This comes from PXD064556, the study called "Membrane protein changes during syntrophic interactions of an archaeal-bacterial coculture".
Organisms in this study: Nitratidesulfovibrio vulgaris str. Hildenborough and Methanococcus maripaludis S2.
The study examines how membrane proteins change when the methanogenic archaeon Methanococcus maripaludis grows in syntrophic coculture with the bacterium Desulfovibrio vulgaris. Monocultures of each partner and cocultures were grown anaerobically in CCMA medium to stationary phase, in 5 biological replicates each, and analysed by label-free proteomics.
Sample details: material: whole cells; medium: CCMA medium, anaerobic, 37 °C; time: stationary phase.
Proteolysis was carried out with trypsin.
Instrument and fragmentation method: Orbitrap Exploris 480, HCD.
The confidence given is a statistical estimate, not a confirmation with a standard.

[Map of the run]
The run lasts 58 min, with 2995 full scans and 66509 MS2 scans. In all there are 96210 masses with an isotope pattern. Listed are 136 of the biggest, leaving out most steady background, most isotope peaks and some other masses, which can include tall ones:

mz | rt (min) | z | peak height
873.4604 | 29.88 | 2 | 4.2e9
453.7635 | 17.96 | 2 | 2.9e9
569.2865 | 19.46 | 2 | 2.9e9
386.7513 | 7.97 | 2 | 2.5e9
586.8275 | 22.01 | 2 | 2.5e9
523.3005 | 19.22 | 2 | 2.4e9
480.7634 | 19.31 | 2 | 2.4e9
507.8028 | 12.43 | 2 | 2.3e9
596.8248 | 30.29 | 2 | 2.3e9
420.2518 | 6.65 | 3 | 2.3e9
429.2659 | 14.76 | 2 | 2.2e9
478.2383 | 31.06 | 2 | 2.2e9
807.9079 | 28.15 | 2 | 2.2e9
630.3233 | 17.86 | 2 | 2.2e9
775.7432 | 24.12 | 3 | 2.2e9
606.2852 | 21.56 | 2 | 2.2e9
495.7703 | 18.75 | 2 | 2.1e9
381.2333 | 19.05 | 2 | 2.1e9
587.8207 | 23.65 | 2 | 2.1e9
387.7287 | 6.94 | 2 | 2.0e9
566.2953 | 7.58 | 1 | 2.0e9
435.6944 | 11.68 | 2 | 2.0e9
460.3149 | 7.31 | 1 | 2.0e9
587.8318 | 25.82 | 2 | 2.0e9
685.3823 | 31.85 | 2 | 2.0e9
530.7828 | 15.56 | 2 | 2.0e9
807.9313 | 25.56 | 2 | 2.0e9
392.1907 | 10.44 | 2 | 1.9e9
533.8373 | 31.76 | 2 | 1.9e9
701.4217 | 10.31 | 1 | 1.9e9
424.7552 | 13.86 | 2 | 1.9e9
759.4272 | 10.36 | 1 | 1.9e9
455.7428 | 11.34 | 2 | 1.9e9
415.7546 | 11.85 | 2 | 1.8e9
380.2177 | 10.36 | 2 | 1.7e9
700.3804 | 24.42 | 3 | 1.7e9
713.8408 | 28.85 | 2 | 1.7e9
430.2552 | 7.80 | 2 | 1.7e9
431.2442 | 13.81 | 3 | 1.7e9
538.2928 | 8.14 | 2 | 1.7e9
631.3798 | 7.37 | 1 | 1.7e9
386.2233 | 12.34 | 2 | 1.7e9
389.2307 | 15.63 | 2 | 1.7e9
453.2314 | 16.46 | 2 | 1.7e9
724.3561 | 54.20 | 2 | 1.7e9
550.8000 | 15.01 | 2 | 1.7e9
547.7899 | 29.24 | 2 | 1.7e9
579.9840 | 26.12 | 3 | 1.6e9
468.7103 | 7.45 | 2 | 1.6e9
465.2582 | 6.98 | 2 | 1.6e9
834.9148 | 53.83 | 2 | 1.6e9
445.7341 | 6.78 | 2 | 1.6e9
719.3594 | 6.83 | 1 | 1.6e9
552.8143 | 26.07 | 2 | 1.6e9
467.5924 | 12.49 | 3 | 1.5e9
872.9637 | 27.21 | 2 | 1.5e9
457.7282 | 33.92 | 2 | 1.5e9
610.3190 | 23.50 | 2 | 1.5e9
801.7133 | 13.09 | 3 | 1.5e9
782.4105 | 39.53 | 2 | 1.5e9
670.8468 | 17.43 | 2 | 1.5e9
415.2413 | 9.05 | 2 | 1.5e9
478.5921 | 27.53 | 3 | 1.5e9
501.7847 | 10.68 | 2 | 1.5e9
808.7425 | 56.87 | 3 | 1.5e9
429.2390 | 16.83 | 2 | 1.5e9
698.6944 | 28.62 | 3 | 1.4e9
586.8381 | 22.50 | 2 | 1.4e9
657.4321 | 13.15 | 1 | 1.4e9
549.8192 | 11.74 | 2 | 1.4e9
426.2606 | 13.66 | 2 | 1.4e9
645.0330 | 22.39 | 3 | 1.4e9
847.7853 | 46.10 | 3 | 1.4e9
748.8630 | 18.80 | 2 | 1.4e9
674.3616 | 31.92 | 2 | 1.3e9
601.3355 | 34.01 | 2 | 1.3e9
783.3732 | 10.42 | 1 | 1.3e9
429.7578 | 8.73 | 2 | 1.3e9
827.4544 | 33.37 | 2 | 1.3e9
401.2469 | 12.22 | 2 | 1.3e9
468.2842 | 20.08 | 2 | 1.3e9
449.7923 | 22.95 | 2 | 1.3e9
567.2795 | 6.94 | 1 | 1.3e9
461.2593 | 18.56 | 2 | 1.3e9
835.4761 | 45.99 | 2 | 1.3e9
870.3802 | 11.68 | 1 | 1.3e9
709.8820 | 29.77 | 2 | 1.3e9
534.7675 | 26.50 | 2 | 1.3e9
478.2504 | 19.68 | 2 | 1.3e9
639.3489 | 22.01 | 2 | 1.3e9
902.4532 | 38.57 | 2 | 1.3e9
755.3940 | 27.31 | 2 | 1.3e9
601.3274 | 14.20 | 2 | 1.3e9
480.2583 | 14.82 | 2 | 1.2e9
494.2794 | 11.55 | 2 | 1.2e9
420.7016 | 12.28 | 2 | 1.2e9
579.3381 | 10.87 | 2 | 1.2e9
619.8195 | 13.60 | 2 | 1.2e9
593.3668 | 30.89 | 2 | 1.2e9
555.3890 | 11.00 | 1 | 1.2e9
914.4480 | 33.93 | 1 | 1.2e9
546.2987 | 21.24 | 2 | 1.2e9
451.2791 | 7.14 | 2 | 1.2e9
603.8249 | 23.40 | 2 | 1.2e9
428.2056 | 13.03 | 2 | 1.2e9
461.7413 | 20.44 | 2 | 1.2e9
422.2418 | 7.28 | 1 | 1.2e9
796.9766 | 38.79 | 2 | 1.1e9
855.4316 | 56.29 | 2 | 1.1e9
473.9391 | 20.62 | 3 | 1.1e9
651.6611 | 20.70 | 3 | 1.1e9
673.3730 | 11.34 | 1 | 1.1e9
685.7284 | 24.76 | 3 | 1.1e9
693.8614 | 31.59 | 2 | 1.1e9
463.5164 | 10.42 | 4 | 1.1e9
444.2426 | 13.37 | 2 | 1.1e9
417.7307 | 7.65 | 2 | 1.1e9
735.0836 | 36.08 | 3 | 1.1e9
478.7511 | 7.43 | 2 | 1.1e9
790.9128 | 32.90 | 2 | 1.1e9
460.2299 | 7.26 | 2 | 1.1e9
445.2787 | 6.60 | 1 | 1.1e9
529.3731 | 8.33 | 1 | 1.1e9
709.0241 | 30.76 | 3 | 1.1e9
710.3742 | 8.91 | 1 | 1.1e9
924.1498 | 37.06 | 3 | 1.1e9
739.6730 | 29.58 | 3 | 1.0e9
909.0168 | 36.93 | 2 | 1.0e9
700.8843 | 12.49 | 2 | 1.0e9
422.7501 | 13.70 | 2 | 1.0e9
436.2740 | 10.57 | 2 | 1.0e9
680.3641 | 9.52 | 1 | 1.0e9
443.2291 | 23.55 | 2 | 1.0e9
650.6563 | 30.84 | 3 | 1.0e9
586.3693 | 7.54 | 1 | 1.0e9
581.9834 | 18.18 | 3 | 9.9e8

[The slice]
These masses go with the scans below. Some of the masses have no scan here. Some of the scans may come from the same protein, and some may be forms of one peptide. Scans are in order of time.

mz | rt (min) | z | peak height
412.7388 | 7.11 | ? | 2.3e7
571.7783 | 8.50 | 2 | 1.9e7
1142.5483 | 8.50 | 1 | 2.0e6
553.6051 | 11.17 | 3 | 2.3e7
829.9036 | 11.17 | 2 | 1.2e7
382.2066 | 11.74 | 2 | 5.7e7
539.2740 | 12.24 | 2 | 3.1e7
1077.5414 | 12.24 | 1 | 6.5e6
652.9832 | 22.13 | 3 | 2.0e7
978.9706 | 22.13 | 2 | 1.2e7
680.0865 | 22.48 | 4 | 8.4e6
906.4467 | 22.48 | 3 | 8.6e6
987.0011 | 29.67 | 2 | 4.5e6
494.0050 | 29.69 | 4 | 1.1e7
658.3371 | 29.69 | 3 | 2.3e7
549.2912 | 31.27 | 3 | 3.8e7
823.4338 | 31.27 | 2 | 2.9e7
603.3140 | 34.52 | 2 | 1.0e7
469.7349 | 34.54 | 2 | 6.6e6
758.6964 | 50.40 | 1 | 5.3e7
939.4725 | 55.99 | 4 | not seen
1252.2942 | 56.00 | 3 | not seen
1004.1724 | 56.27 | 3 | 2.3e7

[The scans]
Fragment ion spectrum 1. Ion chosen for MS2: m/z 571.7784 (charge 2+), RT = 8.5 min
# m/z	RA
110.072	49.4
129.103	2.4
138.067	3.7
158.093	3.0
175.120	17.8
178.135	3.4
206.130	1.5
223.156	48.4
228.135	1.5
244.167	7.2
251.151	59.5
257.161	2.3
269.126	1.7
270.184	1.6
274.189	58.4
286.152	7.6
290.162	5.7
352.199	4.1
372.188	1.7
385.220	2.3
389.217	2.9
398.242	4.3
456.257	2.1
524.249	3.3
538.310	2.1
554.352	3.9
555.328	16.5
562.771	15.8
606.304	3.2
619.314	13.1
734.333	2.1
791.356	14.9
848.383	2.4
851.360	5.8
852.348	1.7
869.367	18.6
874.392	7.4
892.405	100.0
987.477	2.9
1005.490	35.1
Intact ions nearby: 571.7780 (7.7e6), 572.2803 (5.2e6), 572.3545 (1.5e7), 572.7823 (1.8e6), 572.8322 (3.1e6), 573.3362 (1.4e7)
Proposed sequence: HLTGDTEDVR, 99%
What each peak is: H immonium 110.07, y1-NH3 158.09, y1 175.12, a2 223.16, b2 251.15, y2-NH3 257.16, y2 274.19, b3 352.20, y3-NH3 372.19, y3 389.22, b5 524.25, parent-H2O(2+) 562.77, y5 619.31, y6 734.33, y7 791.36, b8-H2O 851.36, b8 869.37, y8-H2O 874.39, y8 892.41, y9-H2O 987.48, y9 1005.49

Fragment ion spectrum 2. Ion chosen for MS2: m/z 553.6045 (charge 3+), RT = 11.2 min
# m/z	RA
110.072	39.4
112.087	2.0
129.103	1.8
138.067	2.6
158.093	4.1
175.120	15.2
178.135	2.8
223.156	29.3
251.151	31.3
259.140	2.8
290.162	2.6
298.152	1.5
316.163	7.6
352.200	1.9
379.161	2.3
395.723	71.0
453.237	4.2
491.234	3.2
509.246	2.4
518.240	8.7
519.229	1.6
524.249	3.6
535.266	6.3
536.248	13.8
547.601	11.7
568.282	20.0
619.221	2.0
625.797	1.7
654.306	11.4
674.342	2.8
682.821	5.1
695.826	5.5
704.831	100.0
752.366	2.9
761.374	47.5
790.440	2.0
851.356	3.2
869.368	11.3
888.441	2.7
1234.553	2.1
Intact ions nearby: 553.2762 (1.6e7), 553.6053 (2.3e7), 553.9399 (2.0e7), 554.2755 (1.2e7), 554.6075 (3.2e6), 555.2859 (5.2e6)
Relative to scan 1, the neutral mass is about 516.25 Da heavier. Shared peaks include that scan's b2, b3, b5, b8 and y1. Shifted by that mass: that scan's y2 to 790.44 (y6 here).
Proposed sequence: HLTGDTEDVRQTMR, 99%
What each peak is: H immonium 110.07, R-NH3 immonium 112.09, y1-NH3 158.09, y1 175.12, a2 223.16, b2 251.15, b3 352.20, y6(2+) 395.72, y7(2+) 453.24, y8-NH3(2+) 509.25, y4-NH3 518.24, b5 524.25, y4 535.27, parent-H2O(3+) 547.60, y9(2+) 568.28, y10(2+) 625.80, y11(2+) 654.31, y5-NH3 674.34, y12-H2O(2+) 695.83, y12(2+) 704.83, y13-H2O(2+) 752.37, y13(2+) 761.37, y6 790.44, b8-H2O 851.36, b8 869.37, y7-NH3 888.44

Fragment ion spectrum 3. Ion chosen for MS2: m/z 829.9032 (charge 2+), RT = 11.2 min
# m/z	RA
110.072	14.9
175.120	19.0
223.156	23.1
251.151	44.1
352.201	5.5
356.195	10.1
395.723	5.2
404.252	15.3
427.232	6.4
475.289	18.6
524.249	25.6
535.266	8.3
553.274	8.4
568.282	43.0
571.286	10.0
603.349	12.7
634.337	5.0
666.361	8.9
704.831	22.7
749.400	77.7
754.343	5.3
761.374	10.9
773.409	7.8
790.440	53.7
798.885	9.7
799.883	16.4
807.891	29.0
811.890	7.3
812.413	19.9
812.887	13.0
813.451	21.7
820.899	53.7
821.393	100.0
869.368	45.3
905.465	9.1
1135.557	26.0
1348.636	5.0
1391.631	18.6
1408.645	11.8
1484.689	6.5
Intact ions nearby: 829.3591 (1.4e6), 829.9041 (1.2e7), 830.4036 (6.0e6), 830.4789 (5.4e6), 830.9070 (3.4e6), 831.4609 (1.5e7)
Same neutral mass as scan 2, at another charge and at about the same time. The peaks in common include scan 2's b5, b8, y1, y4, y6, y9(2+), y12(2+) and y13(2+).
Proposed sequence: HLTGDTEDVRQTMR, 99%
What each peak is: H immonium 110.07, y1 175.12, a2 223.16, b2 251.15, b3 352.20, b5 524.25, y4 535.27, y9(2+) 568.28, y12(2+) 704.83, b7 754.34, y13(2+) 761.37, y6-NH3 773.41, y6 790.44, parent-H2O(2+) 820.90, parent-NH3(2+) 821.39, b8 869.37, y7 905.47, y9 1135.56, y12-NH3 1391.63, y12 1408.65, b13 1484.69

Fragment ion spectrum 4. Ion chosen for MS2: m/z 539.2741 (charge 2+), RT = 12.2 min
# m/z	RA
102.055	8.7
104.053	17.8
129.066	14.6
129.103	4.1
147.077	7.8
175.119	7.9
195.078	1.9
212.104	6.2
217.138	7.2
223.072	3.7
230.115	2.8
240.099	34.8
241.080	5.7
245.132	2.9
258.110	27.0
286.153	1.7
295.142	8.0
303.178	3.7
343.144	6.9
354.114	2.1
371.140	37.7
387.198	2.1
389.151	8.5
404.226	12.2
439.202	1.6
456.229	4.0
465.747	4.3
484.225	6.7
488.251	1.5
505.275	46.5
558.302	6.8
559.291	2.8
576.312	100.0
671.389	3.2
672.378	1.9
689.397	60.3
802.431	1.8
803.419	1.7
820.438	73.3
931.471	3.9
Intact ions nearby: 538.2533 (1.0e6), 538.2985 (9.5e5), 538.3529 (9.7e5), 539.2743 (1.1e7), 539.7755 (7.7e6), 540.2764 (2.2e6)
Proposed sequence: EQMLATTQR, 99%
What each peak is: a1 102.06, M immonium 104.05, y1 175.12, internal ML-CO 217.14, a2 230.12, b2-H2O 240.10, b2-NH3 241.08, internal ML 245.13, b2 258.11, y2-NH3 286.15, y2 303.18, b3-H2O 371.14, y3-NH3 387.20, b3 389.15, y3 404.23, y8-H2O(2+) 465.75, b4-H2O 484.23, y4-NH3 488.25, y4 505.28, y5-H2O 558.30, y5-NH3 559.29, y5 576.31, y6-H2O 671.39, y6 689.40, y7-H2O 802.43, y7 820.44, y8-NH3 931.47

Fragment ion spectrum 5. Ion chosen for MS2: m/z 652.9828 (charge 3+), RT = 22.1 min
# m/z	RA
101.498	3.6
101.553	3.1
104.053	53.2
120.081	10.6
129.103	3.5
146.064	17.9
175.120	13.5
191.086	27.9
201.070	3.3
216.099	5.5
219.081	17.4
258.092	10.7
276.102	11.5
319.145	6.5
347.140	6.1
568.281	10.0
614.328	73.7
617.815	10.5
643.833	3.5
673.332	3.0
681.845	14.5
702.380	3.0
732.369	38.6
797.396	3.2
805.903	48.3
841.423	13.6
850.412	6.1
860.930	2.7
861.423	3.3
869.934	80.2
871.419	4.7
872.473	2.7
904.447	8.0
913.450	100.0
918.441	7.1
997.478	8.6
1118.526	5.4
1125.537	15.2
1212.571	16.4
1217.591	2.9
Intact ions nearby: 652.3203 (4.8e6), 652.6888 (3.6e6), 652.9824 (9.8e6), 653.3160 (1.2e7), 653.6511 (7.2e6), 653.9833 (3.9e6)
Proposed sequence: MSGAFTQVSYRDPNVER, 99%
What each peak is: M immonium 104.05, F immonium 120.08, y1 175.12, a2 191.09, b2-H2O 201.07, internal SGA 216.10, b2 219.08, b3-H2O 258.09, b3 276.10, a4 319.15, b4 347.14, y9(2+) 568.28, y5 614.33, y10(2+) 617.82, y11-NH3(2+) 673.33, y11(2+) 681.85, y12(2+) 732.37, y13-NH3(2+) 797.40, y13(2+) 805.90, y14(2+) 841.42, y15-H2O(2+) 860.93, y15-NH3(2+) 861.42, y15(2+) 869.93, y16-H2O(2+) 904.45, y16(2+) 913.45, y9-NH3 1118.53, y10-NH3 1217.59

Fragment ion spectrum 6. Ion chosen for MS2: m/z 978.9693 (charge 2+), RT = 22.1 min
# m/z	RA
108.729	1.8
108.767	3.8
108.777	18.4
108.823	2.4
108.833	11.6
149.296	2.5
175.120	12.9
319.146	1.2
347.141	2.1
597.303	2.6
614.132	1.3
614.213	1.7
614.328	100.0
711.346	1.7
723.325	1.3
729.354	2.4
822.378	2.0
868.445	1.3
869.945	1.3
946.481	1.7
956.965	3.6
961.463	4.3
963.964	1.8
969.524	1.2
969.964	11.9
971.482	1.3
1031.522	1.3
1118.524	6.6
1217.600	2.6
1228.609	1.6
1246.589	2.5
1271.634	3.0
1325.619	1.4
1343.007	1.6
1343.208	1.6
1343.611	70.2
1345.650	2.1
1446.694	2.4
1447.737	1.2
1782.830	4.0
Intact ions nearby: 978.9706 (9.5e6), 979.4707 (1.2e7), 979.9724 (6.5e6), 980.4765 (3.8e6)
The same neutral mass as scan 5, at another charge and at about the same time. The peaks in common include scan 5's b4, y1, y5 and y15(2+).
Proposed sequence: MSGAFTQVSYRDPNVER, 90%
What each peak is: y1 175.12, a4 319.15, b4 347.14, y5-NH3 597.30, y5 614.33, y6-H2O 711.35, b7 723.33, y6 729.35, b8 822.38, y15(2+) 869.95, parent-H2O(2+) 969.96, y9-NH3 1118.52, y10-NH3 1217.60, b12-H2O 1325.62, b12 1343.61, y11-NH3 1345.65, y12-NH3 1446.69, b16 1782.83

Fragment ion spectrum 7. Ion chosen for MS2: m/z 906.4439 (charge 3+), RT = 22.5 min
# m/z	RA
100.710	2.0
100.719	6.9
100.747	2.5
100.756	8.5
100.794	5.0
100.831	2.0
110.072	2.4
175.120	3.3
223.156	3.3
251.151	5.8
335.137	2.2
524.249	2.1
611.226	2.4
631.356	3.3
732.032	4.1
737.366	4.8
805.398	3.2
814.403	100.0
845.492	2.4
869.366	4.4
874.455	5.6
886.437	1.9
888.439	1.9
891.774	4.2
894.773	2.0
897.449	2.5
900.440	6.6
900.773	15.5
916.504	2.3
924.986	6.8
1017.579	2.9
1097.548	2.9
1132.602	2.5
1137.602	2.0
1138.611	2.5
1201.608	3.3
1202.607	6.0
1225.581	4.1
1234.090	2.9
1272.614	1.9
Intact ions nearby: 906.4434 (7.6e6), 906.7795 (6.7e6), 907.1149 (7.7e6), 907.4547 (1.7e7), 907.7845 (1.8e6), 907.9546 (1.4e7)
Against scan 3, this peptide measures about 1058.52 Da heavier. The peaks in common include scan 3's b2, b5, b8 and y1. Shifted by that mass, divided by the ion's charge: that scan's y9(2+) to 1097.55 (y18(2+) here), y12(2+) to 1234.09 (y21(2+) here).
Proposed sequence: HLTGDTEDVRQTMREQMLATTQR, 60%
What each peak is: H immonium 110.07, y1 175.12, a2 223.16, b2 251.15, b5 524.25, b8 869.37, parent-H2O(3+) 900.44, parent-NH3(3+) 900.77, y15(2+) 924.99, y18(2+) 1097.55, y21-NH3(2+) 1225.58, y21(2+) 1234.09

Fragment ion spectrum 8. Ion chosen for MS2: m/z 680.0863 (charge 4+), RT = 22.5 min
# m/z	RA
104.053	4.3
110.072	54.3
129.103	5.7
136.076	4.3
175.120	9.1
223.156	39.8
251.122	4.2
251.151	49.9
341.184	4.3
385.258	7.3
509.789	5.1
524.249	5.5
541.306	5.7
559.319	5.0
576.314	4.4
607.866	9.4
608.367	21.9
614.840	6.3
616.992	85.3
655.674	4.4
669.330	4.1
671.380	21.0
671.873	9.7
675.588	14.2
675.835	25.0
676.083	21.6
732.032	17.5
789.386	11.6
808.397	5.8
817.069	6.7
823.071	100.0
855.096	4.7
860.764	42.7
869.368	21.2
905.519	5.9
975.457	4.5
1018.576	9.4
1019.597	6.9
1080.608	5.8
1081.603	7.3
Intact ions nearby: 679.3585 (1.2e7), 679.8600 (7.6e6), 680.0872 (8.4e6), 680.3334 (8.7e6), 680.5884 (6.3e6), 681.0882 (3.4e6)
Relative to scan 3, this peptide measures about 1058.52 Da heavier. Recurring here: that scan's b2, b5, b8 and y1.
Proposed sequence: HLTGDTEDVRQTMREQMLATTQR, 90%
What each peak is: M immonium 104.05, H immonium 110.07, y1 175.12, a2 223.16, b2 251.15, b5 524.25, y5 576.31, y15(3+) 616.99, parent-H2O(4+) 675.59, parent-NH3(4+) 675.84, parent-NH3(4+)+i 676.08, y18(3+) 732.03, y20(3+) 789.39, y21(3+) 823.07, y22(3+) 860.76, b8 869.37

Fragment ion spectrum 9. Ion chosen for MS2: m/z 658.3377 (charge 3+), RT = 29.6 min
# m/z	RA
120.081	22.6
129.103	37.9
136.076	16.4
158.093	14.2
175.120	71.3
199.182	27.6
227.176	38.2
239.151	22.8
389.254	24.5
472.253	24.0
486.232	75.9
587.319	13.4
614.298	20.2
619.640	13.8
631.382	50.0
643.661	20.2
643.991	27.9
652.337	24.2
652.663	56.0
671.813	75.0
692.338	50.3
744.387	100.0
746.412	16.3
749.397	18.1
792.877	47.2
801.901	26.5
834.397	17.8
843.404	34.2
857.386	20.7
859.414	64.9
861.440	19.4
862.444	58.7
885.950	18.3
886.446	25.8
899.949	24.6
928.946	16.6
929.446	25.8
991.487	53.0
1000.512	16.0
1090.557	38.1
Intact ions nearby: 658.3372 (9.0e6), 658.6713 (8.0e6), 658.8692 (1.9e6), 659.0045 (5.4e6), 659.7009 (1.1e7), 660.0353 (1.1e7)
Proposed sequence: VRDDWQGVRDDLETLR, 99%
What each peak is: b2-NH3(2+) 120.08, y1-NH3 158.09, y1 175.12, b2-NH3 239.15, y3 389.25, b4 486.23, y10(2+) 587.32, b10(2+) 614.30, y5 631.38, parent-H2O(3+) 652.34, parent-NH3(3+) 652.66, b11(2+) 671.81, y12(2+) 744.39, y6 746.41, b13(2+) 792.88, y13(2+) 801.90, b14-H2O(2+) 834.40, b14(2+) 843.40, b7 857.39, y14(2+) 859.41, y7 861.44, b15(2+) 899.95, y15-NH3(2+) 928.95, y15-NH3(2+)+i 929.45, y8-NH3 1000.51

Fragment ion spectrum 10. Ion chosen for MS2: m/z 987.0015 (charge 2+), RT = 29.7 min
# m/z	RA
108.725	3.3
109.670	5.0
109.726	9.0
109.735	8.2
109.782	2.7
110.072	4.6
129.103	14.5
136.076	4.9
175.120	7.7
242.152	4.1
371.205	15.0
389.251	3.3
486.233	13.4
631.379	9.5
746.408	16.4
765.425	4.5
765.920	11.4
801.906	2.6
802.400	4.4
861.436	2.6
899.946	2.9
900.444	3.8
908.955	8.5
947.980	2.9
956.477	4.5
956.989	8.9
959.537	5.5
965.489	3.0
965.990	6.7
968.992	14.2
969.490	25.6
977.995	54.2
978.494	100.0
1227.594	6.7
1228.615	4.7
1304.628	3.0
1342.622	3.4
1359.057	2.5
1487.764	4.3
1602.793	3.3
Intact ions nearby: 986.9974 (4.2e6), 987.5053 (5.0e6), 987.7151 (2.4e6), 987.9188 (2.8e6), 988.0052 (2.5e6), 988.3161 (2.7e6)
The same neutral mass as scan 9, at another charge and at about the same time. Shared peaks include scan 9's b4, b15(2+), y1, y3, y5, y6, y7 and y13(2+).
Proposed sequence: VRDDWQGVRDDLETLR, 99%
What each peak is: y1 175.12, b3 371.21, y3 389.25, b4 486.23, y5 631.38, y6 746.41, y13(2+) 801.91, y13(2+)+i 802.40, y7 861.44, b15(2+) 899.95, b15(2+)+i 900.44, parent-H2O(2+) 978.00, parent-NH3(2+) 978.49, b10 1227.59, b11 1342.62, y12 1487.76, y13 1602.79

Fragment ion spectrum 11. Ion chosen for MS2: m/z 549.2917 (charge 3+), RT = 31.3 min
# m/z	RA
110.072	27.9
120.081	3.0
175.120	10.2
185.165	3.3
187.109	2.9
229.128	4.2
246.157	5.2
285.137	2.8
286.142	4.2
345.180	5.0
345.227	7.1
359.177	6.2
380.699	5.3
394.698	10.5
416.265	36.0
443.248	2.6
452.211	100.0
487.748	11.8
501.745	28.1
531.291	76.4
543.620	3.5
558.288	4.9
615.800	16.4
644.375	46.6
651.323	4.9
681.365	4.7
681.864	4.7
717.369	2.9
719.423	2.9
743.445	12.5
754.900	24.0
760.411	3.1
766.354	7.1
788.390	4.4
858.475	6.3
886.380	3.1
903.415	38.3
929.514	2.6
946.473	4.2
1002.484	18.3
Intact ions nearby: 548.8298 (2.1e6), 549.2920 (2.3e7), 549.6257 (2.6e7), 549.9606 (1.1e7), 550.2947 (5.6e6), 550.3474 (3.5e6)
Proposed sequence: HFREFADVLDAVAR, 99%
What each peak is: H immonium 110.07, F immonium 120.08, y1 175.12, y2-NH3 229.13, y2 246.16, b2 285.14, internal ADV 286.14, y3 345.23, b5(2+) 359.18, b6(2+) 394.70, y4 416.27, b7(2+) 452.21, b8(2+) 501.75, y5 531.29, b9(2+) 558.29, b10(2+) 615.80, y6 644.38, b11(2+) 651.32, y12(2+) 681.37, y12(2+)+i 681.86, y7 743.45, y13(2+) 754.90, b6 788.39, y8 858.48, b7 903.42, y9 929.51, b8 1002.48

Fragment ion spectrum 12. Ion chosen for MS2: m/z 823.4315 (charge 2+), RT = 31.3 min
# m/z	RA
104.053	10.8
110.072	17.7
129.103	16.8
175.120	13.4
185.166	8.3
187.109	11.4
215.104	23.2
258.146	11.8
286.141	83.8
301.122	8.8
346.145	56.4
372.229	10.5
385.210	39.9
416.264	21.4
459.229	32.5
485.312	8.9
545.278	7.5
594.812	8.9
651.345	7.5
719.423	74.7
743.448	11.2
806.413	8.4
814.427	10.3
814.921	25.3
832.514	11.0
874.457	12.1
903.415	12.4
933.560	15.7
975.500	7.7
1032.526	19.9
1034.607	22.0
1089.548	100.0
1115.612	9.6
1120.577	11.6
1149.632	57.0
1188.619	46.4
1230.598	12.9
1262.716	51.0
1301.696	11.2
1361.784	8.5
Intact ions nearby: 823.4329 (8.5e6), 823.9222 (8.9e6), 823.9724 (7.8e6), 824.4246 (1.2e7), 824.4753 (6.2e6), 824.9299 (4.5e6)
The same neutral mass as scan 11, at another charge and at about the same time. Shared peaks include that scan's b7, y1, y4 and y7.
Proposed sequence: HFREFADVLDAVAR, 60%
What each peak is: H immonium 110.07, y1 175.12, y7(2+) 372.23, y4 416.26, y7 743.45, parent-H2O(2+) 814.43, parent-NH3(2+) 814.92, b7 903.42, b10 1230.60
Probably co-isolated: DGLVIDTTIPHLGPAK (2+), giving b3 286.14, b4 385.21, y5 485.31, y7 719.42, y8 832.51, y9 933.56, y10 1034.61, y11 1149.63, y12 1262.72, y13 1361.78

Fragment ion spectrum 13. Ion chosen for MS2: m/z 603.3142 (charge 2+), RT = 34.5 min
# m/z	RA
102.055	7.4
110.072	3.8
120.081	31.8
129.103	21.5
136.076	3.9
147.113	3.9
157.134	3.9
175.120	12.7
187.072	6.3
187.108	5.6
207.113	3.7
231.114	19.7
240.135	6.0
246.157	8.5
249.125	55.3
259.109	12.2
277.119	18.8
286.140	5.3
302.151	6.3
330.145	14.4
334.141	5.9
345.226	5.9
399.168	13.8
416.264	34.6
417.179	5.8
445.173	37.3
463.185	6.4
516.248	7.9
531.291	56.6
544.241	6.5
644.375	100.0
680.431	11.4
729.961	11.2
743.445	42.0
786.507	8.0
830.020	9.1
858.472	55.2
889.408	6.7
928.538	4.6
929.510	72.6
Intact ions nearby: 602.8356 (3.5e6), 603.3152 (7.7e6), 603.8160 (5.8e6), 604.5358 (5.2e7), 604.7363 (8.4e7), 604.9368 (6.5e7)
Relative to scan 11, the neutral mass is about 440.24 Da lighter. Recurring here: scan 11's y2, y3, y4, y5, y6, y7, y8 and y9. Shifted by that mass: that scan's b7 to 463.19 (b4 here).
Proposed sequence: EFADVLDAVAR, 99%
What each peak is: a1 102.06, F immonium 120.08, y1 175.12, internal AD 187.07, y2 246.16, a2 249.13, b2-H2O 259.11, b2 277.12, internal ADV 286.14, b3-H2O 330.15, internal FAD 334.14, y3 345.23, y4 416.26, b4-H2O 445.17, b4 463.19, y5 531.29, b5-H2O 544.24, y6 644.38, y7 743.45, y8 858.47, y9 929.51

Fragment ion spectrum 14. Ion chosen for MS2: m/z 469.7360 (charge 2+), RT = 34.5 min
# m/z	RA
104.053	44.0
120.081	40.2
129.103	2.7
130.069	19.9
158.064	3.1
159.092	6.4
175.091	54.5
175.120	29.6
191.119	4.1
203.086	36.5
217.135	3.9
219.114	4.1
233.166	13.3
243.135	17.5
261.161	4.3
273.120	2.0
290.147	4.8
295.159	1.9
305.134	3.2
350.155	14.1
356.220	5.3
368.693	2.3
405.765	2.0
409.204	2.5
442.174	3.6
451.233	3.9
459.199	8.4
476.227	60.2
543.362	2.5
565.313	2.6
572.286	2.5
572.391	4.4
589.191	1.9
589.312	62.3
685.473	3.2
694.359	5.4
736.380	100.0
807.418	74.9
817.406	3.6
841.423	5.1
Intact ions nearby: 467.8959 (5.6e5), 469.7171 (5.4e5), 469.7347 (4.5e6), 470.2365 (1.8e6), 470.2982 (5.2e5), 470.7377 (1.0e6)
Proposed sequence: MAFLWDR, 99%
What each peak is: M immonium 104.05, F immonium 120.08, W immonium 159.09, a2 175.09, y1 175.12, internal AF-CO 191.12, b2 203.09, internal AF 219.11, internal FL-CO 233.17, internal FL 261.16, y2-NH3 273.12, y2 290.15, y4(2+) 295.16, b3 350.16, y5(2+) 368.69, y3-NH3 459.20, y3 476.23, y4-NH3 572.29, y4 589.31, y5 736.38, y6 807.42

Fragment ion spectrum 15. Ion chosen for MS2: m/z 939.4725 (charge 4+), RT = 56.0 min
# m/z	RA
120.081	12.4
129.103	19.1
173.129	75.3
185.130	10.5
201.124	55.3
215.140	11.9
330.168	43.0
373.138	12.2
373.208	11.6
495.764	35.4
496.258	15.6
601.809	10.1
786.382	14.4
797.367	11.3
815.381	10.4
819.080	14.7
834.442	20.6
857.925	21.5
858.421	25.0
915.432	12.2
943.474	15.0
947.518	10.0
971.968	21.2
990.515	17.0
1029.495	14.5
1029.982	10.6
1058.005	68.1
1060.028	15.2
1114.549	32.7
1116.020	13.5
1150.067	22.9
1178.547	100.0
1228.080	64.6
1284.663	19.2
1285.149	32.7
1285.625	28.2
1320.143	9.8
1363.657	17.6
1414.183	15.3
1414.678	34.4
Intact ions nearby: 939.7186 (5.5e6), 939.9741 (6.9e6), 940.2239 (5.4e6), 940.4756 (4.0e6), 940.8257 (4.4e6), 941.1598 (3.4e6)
Proposed sequence: TVELDDAALTSAIVGAIGDLDMHMLPDARGEASMLR, 90%
What each peak is: a2 173.13, internal AL 185.13, b2 201.12, internal LT 215.14, b3 330.17, internal DDAA 373.14, internal ALTS 373.21, y9(2+) 495.76, y11(2+) 601.81, b8-H2O 797.37, b8 815.38, y23(3+) 819.08, y15(2+) 857.93, y15(2+)+i 858.42, y16(2+) 915.43, y17(2+) 971.97, y9 990.52, b10 1029.50, y19(2+) 1058.01, y20(2+) 1114.55, y21(2+) 1150.07, y22(2+) 1178.55, y23(2+) 1228.08, y24(2+) 1284.66, y25(2+) 1320.14, y26(2+) 1363.66, y27(2+) 1414.18, y27(2+)+i 1414.68

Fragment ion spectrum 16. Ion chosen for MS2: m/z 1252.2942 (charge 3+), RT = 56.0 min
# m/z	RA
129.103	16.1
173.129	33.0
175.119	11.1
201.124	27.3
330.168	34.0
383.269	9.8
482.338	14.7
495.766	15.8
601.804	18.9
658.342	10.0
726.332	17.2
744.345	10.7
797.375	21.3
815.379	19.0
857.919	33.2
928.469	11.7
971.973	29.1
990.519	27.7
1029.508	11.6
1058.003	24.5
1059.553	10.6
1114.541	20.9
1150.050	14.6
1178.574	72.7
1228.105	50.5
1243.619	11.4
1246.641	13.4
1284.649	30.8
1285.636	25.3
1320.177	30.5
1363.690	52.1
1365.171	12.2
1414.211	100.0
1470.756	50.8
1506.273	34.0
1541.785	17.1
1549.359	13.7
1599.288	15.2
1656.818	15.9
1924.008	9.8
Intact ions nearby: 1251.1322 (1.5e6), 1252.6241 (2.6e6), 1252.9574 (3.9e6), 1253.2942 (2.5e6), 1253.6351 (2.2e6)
The same neutral mass as scan 15, in a different charge state and at about the same time. The peaks in common include that scan's y15(2+), y17(2+), y19(2+), y20(2+), y21(2+), y23(2+), y24(2+) and y27(2+).
Proposed sequence: TVELDDAALTSAIVGAIGDLDMHMLPDARGEASMLR, 99%
What each peak is: a2 173.13, y1 175.12, b2 201.12, b3 330.17, y9(2+) 495.77, y11(2+) 601.80, y12(2+) 658.34, b7-H2O 726.33, b7 744.35, b8-H2O 797.38, b8 815.38, y15(2+) 857.92, b9 928.47, y17(2+) 971.97, y9 990.52, b10 1029.51, y19(2+) 1058.00, y20(2+) 1114.54, y21(2+) 1150.05, y22(2+) 1178.57, y23(2+) 1228.11, y24(2+) 1284.65, y25(2+) 1320.18, y26(2+) 1363.69, y27(2+) 1414.21, y28(2+) 1470.76, y29(2+) 1506.27, y30(2+) 1541.79, y31(2+) 1599.29, y32(2+) 1656.82

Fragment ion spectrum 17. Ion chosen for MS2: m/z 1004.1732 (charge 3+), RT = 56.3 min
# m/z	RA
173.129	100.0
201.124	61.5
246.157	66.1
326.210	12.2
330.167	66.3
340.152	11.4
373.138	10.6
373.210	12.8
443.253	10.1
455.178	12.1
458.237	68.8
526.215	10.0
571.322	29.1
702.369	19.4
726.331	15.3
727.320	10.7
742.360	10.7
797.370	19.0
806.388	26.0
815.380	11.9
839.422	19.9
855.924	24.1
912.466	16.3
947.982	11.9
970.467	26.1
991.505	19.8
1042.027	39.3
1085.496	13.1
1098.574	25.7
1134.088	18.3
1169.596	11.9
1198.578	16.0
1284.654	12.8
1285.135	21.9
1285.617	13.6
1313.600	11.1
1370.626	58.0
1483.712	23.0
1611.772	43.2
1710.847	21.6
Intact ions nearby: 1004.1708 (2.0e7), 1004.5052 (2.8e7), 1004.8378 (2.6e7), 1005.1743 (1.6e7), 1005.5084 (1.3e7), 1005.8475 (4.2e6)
Compared with scan 16, the neutral mass is about 744.36 Da lighter. Recurring here: that scan's b2, b3 and b8. Moved by the same mass, divided by the ion's charge: scan 16's y9 to 246.16 (y2 here), y20(2+) to 742.36 (y13(2+) here), y22(2+) to 806.39 (y15(2+) here), y23(2+) to 855.92 (y16(2+) here), y24(2+) to 912.47 (y17(2+) here).
Proposed sequence: TVELDDAALTSAIVGAIGDLDMHMLPDAR, 99%
What each peak is: a2 173.13, b2 201.12, y2 246.16, b3 330.17, internal DDAA 373.14, internal ALTS 373.21, b4 443.25, y4 458.24, y5 571.32, y6 702.37, b7-H2O 726.33, y13(2+) 742.36, b8-H2O 797.37, y15(2+) 806.39, b8 815.38, y7 839.42, y16(2+) 855.92, y17(2+) 912.47, y18(2+) 947.98, y8 970.47, y19(2+) 991.51, y20(2+) 1042.03, y9 1085.50, y21(2+) 1098.57, y22(2+) 1134.09, y23(2+) 1169.60, y10 1198.58, y11 1313.60, y12 1370.63, y13 1483.71, y15 1611.77, y16 1710.85

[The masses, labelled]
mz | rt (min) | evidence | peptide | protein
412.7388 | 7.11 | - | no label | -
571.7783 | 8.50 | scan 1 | HLTGDTEDVR | Peptidase, M16 family (Q72DI8)
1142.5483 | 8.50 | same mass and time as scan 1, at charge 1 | HLTGDTEDVR | Peptidase, M16 family (Q72DI8)
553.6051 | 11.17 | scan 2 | HLTGDTEDVRQTMR | Peptidase, M16 family (Q72DI8)
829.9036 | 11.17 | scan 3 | HLTGDTEDVRQTMR | Peptidase, M16 family (Q72DI8)
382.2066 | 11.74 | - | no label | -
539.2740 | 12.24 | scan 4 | EQMLATTQR | Peptidase, M16 family (Q72DI8)
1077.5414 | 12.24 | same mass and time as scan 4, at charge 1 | EQMLATTQR | Peptidase, M16 family (Q72DI8)
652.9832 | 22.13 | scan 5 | MSGAFTQVSYRDPNVER | Peptidase, M16 family (Q72DI8)
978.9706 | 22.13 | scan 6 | MSGAFTQVSYRDPNVER | Peptidase, M16 family (Q72DI8)
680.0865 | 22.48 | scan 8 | HLTGDTEDVRQTMREQMLATTQR | Peptidase, M16 family (Q72DI8)
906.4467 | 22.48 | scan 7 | HLTGDTEDVRQTMREQMLATTQR (uncertain) | Peptidase, M16 family (Q72DI8), if the peptide is right
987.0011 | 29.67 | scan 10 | VRDDWQGVRDDLETLR | Peptidase, M16 family (Q72DI8)
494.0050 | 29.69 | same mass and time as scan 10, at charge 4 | VRDDWQGVRDDLETLR | Peptidase, M16 family (Q72DI8)
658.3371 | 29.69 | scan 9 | VRDDWQGVRDDLETLR | Peptidase, M16 family (Q72DI8)
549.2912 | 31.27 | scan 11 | HFREFADVLDAVAR | Peptidase, M16 family (Q72DI8)
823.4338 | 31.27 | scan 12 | HFREFADVLDAVAR (uncertain) | Peptidase, M16 family (Q72DI8), if the peptide is right
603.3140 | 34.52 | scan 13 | EFADVLDAVAR | Peptidase, M16 family (Q72DI8)
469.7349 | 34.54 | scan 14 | MAFLWDR | Peptidase, M16 family (Q72DI8)
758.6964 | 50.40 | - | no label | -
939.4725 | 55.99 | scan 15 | TVELDDAALTSAIVGAIGDLDMHMLPDARGEASMLR | Peptidase, M16 family (Q72DI8)
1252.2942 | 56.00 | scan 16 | TVELDDAALTSAIVGAIGDLDMHMLPDARGEASMLR | Peptidase, M16 family (Q72DI8)
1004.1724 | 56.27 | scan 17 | TVELDDAALTSAIVGAIGDLDMHMLPDAR | Peptidase, M16 family (Q72DI8)

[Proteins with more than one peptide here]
- Scans 1, 2, 3, 4, 5, 6, 8, 9, 10, 11, 13, 14, 15, 16 and 17: 11 peptides of Peptidase, M16 family (DVU_0941, Q72DI8, Nitratidesulfovibrio vulgaris). These scans cover residues 707-722, 812-818, 835-851 and 865-937 of its 964 residues. Scans 7 and 12 may belong here too.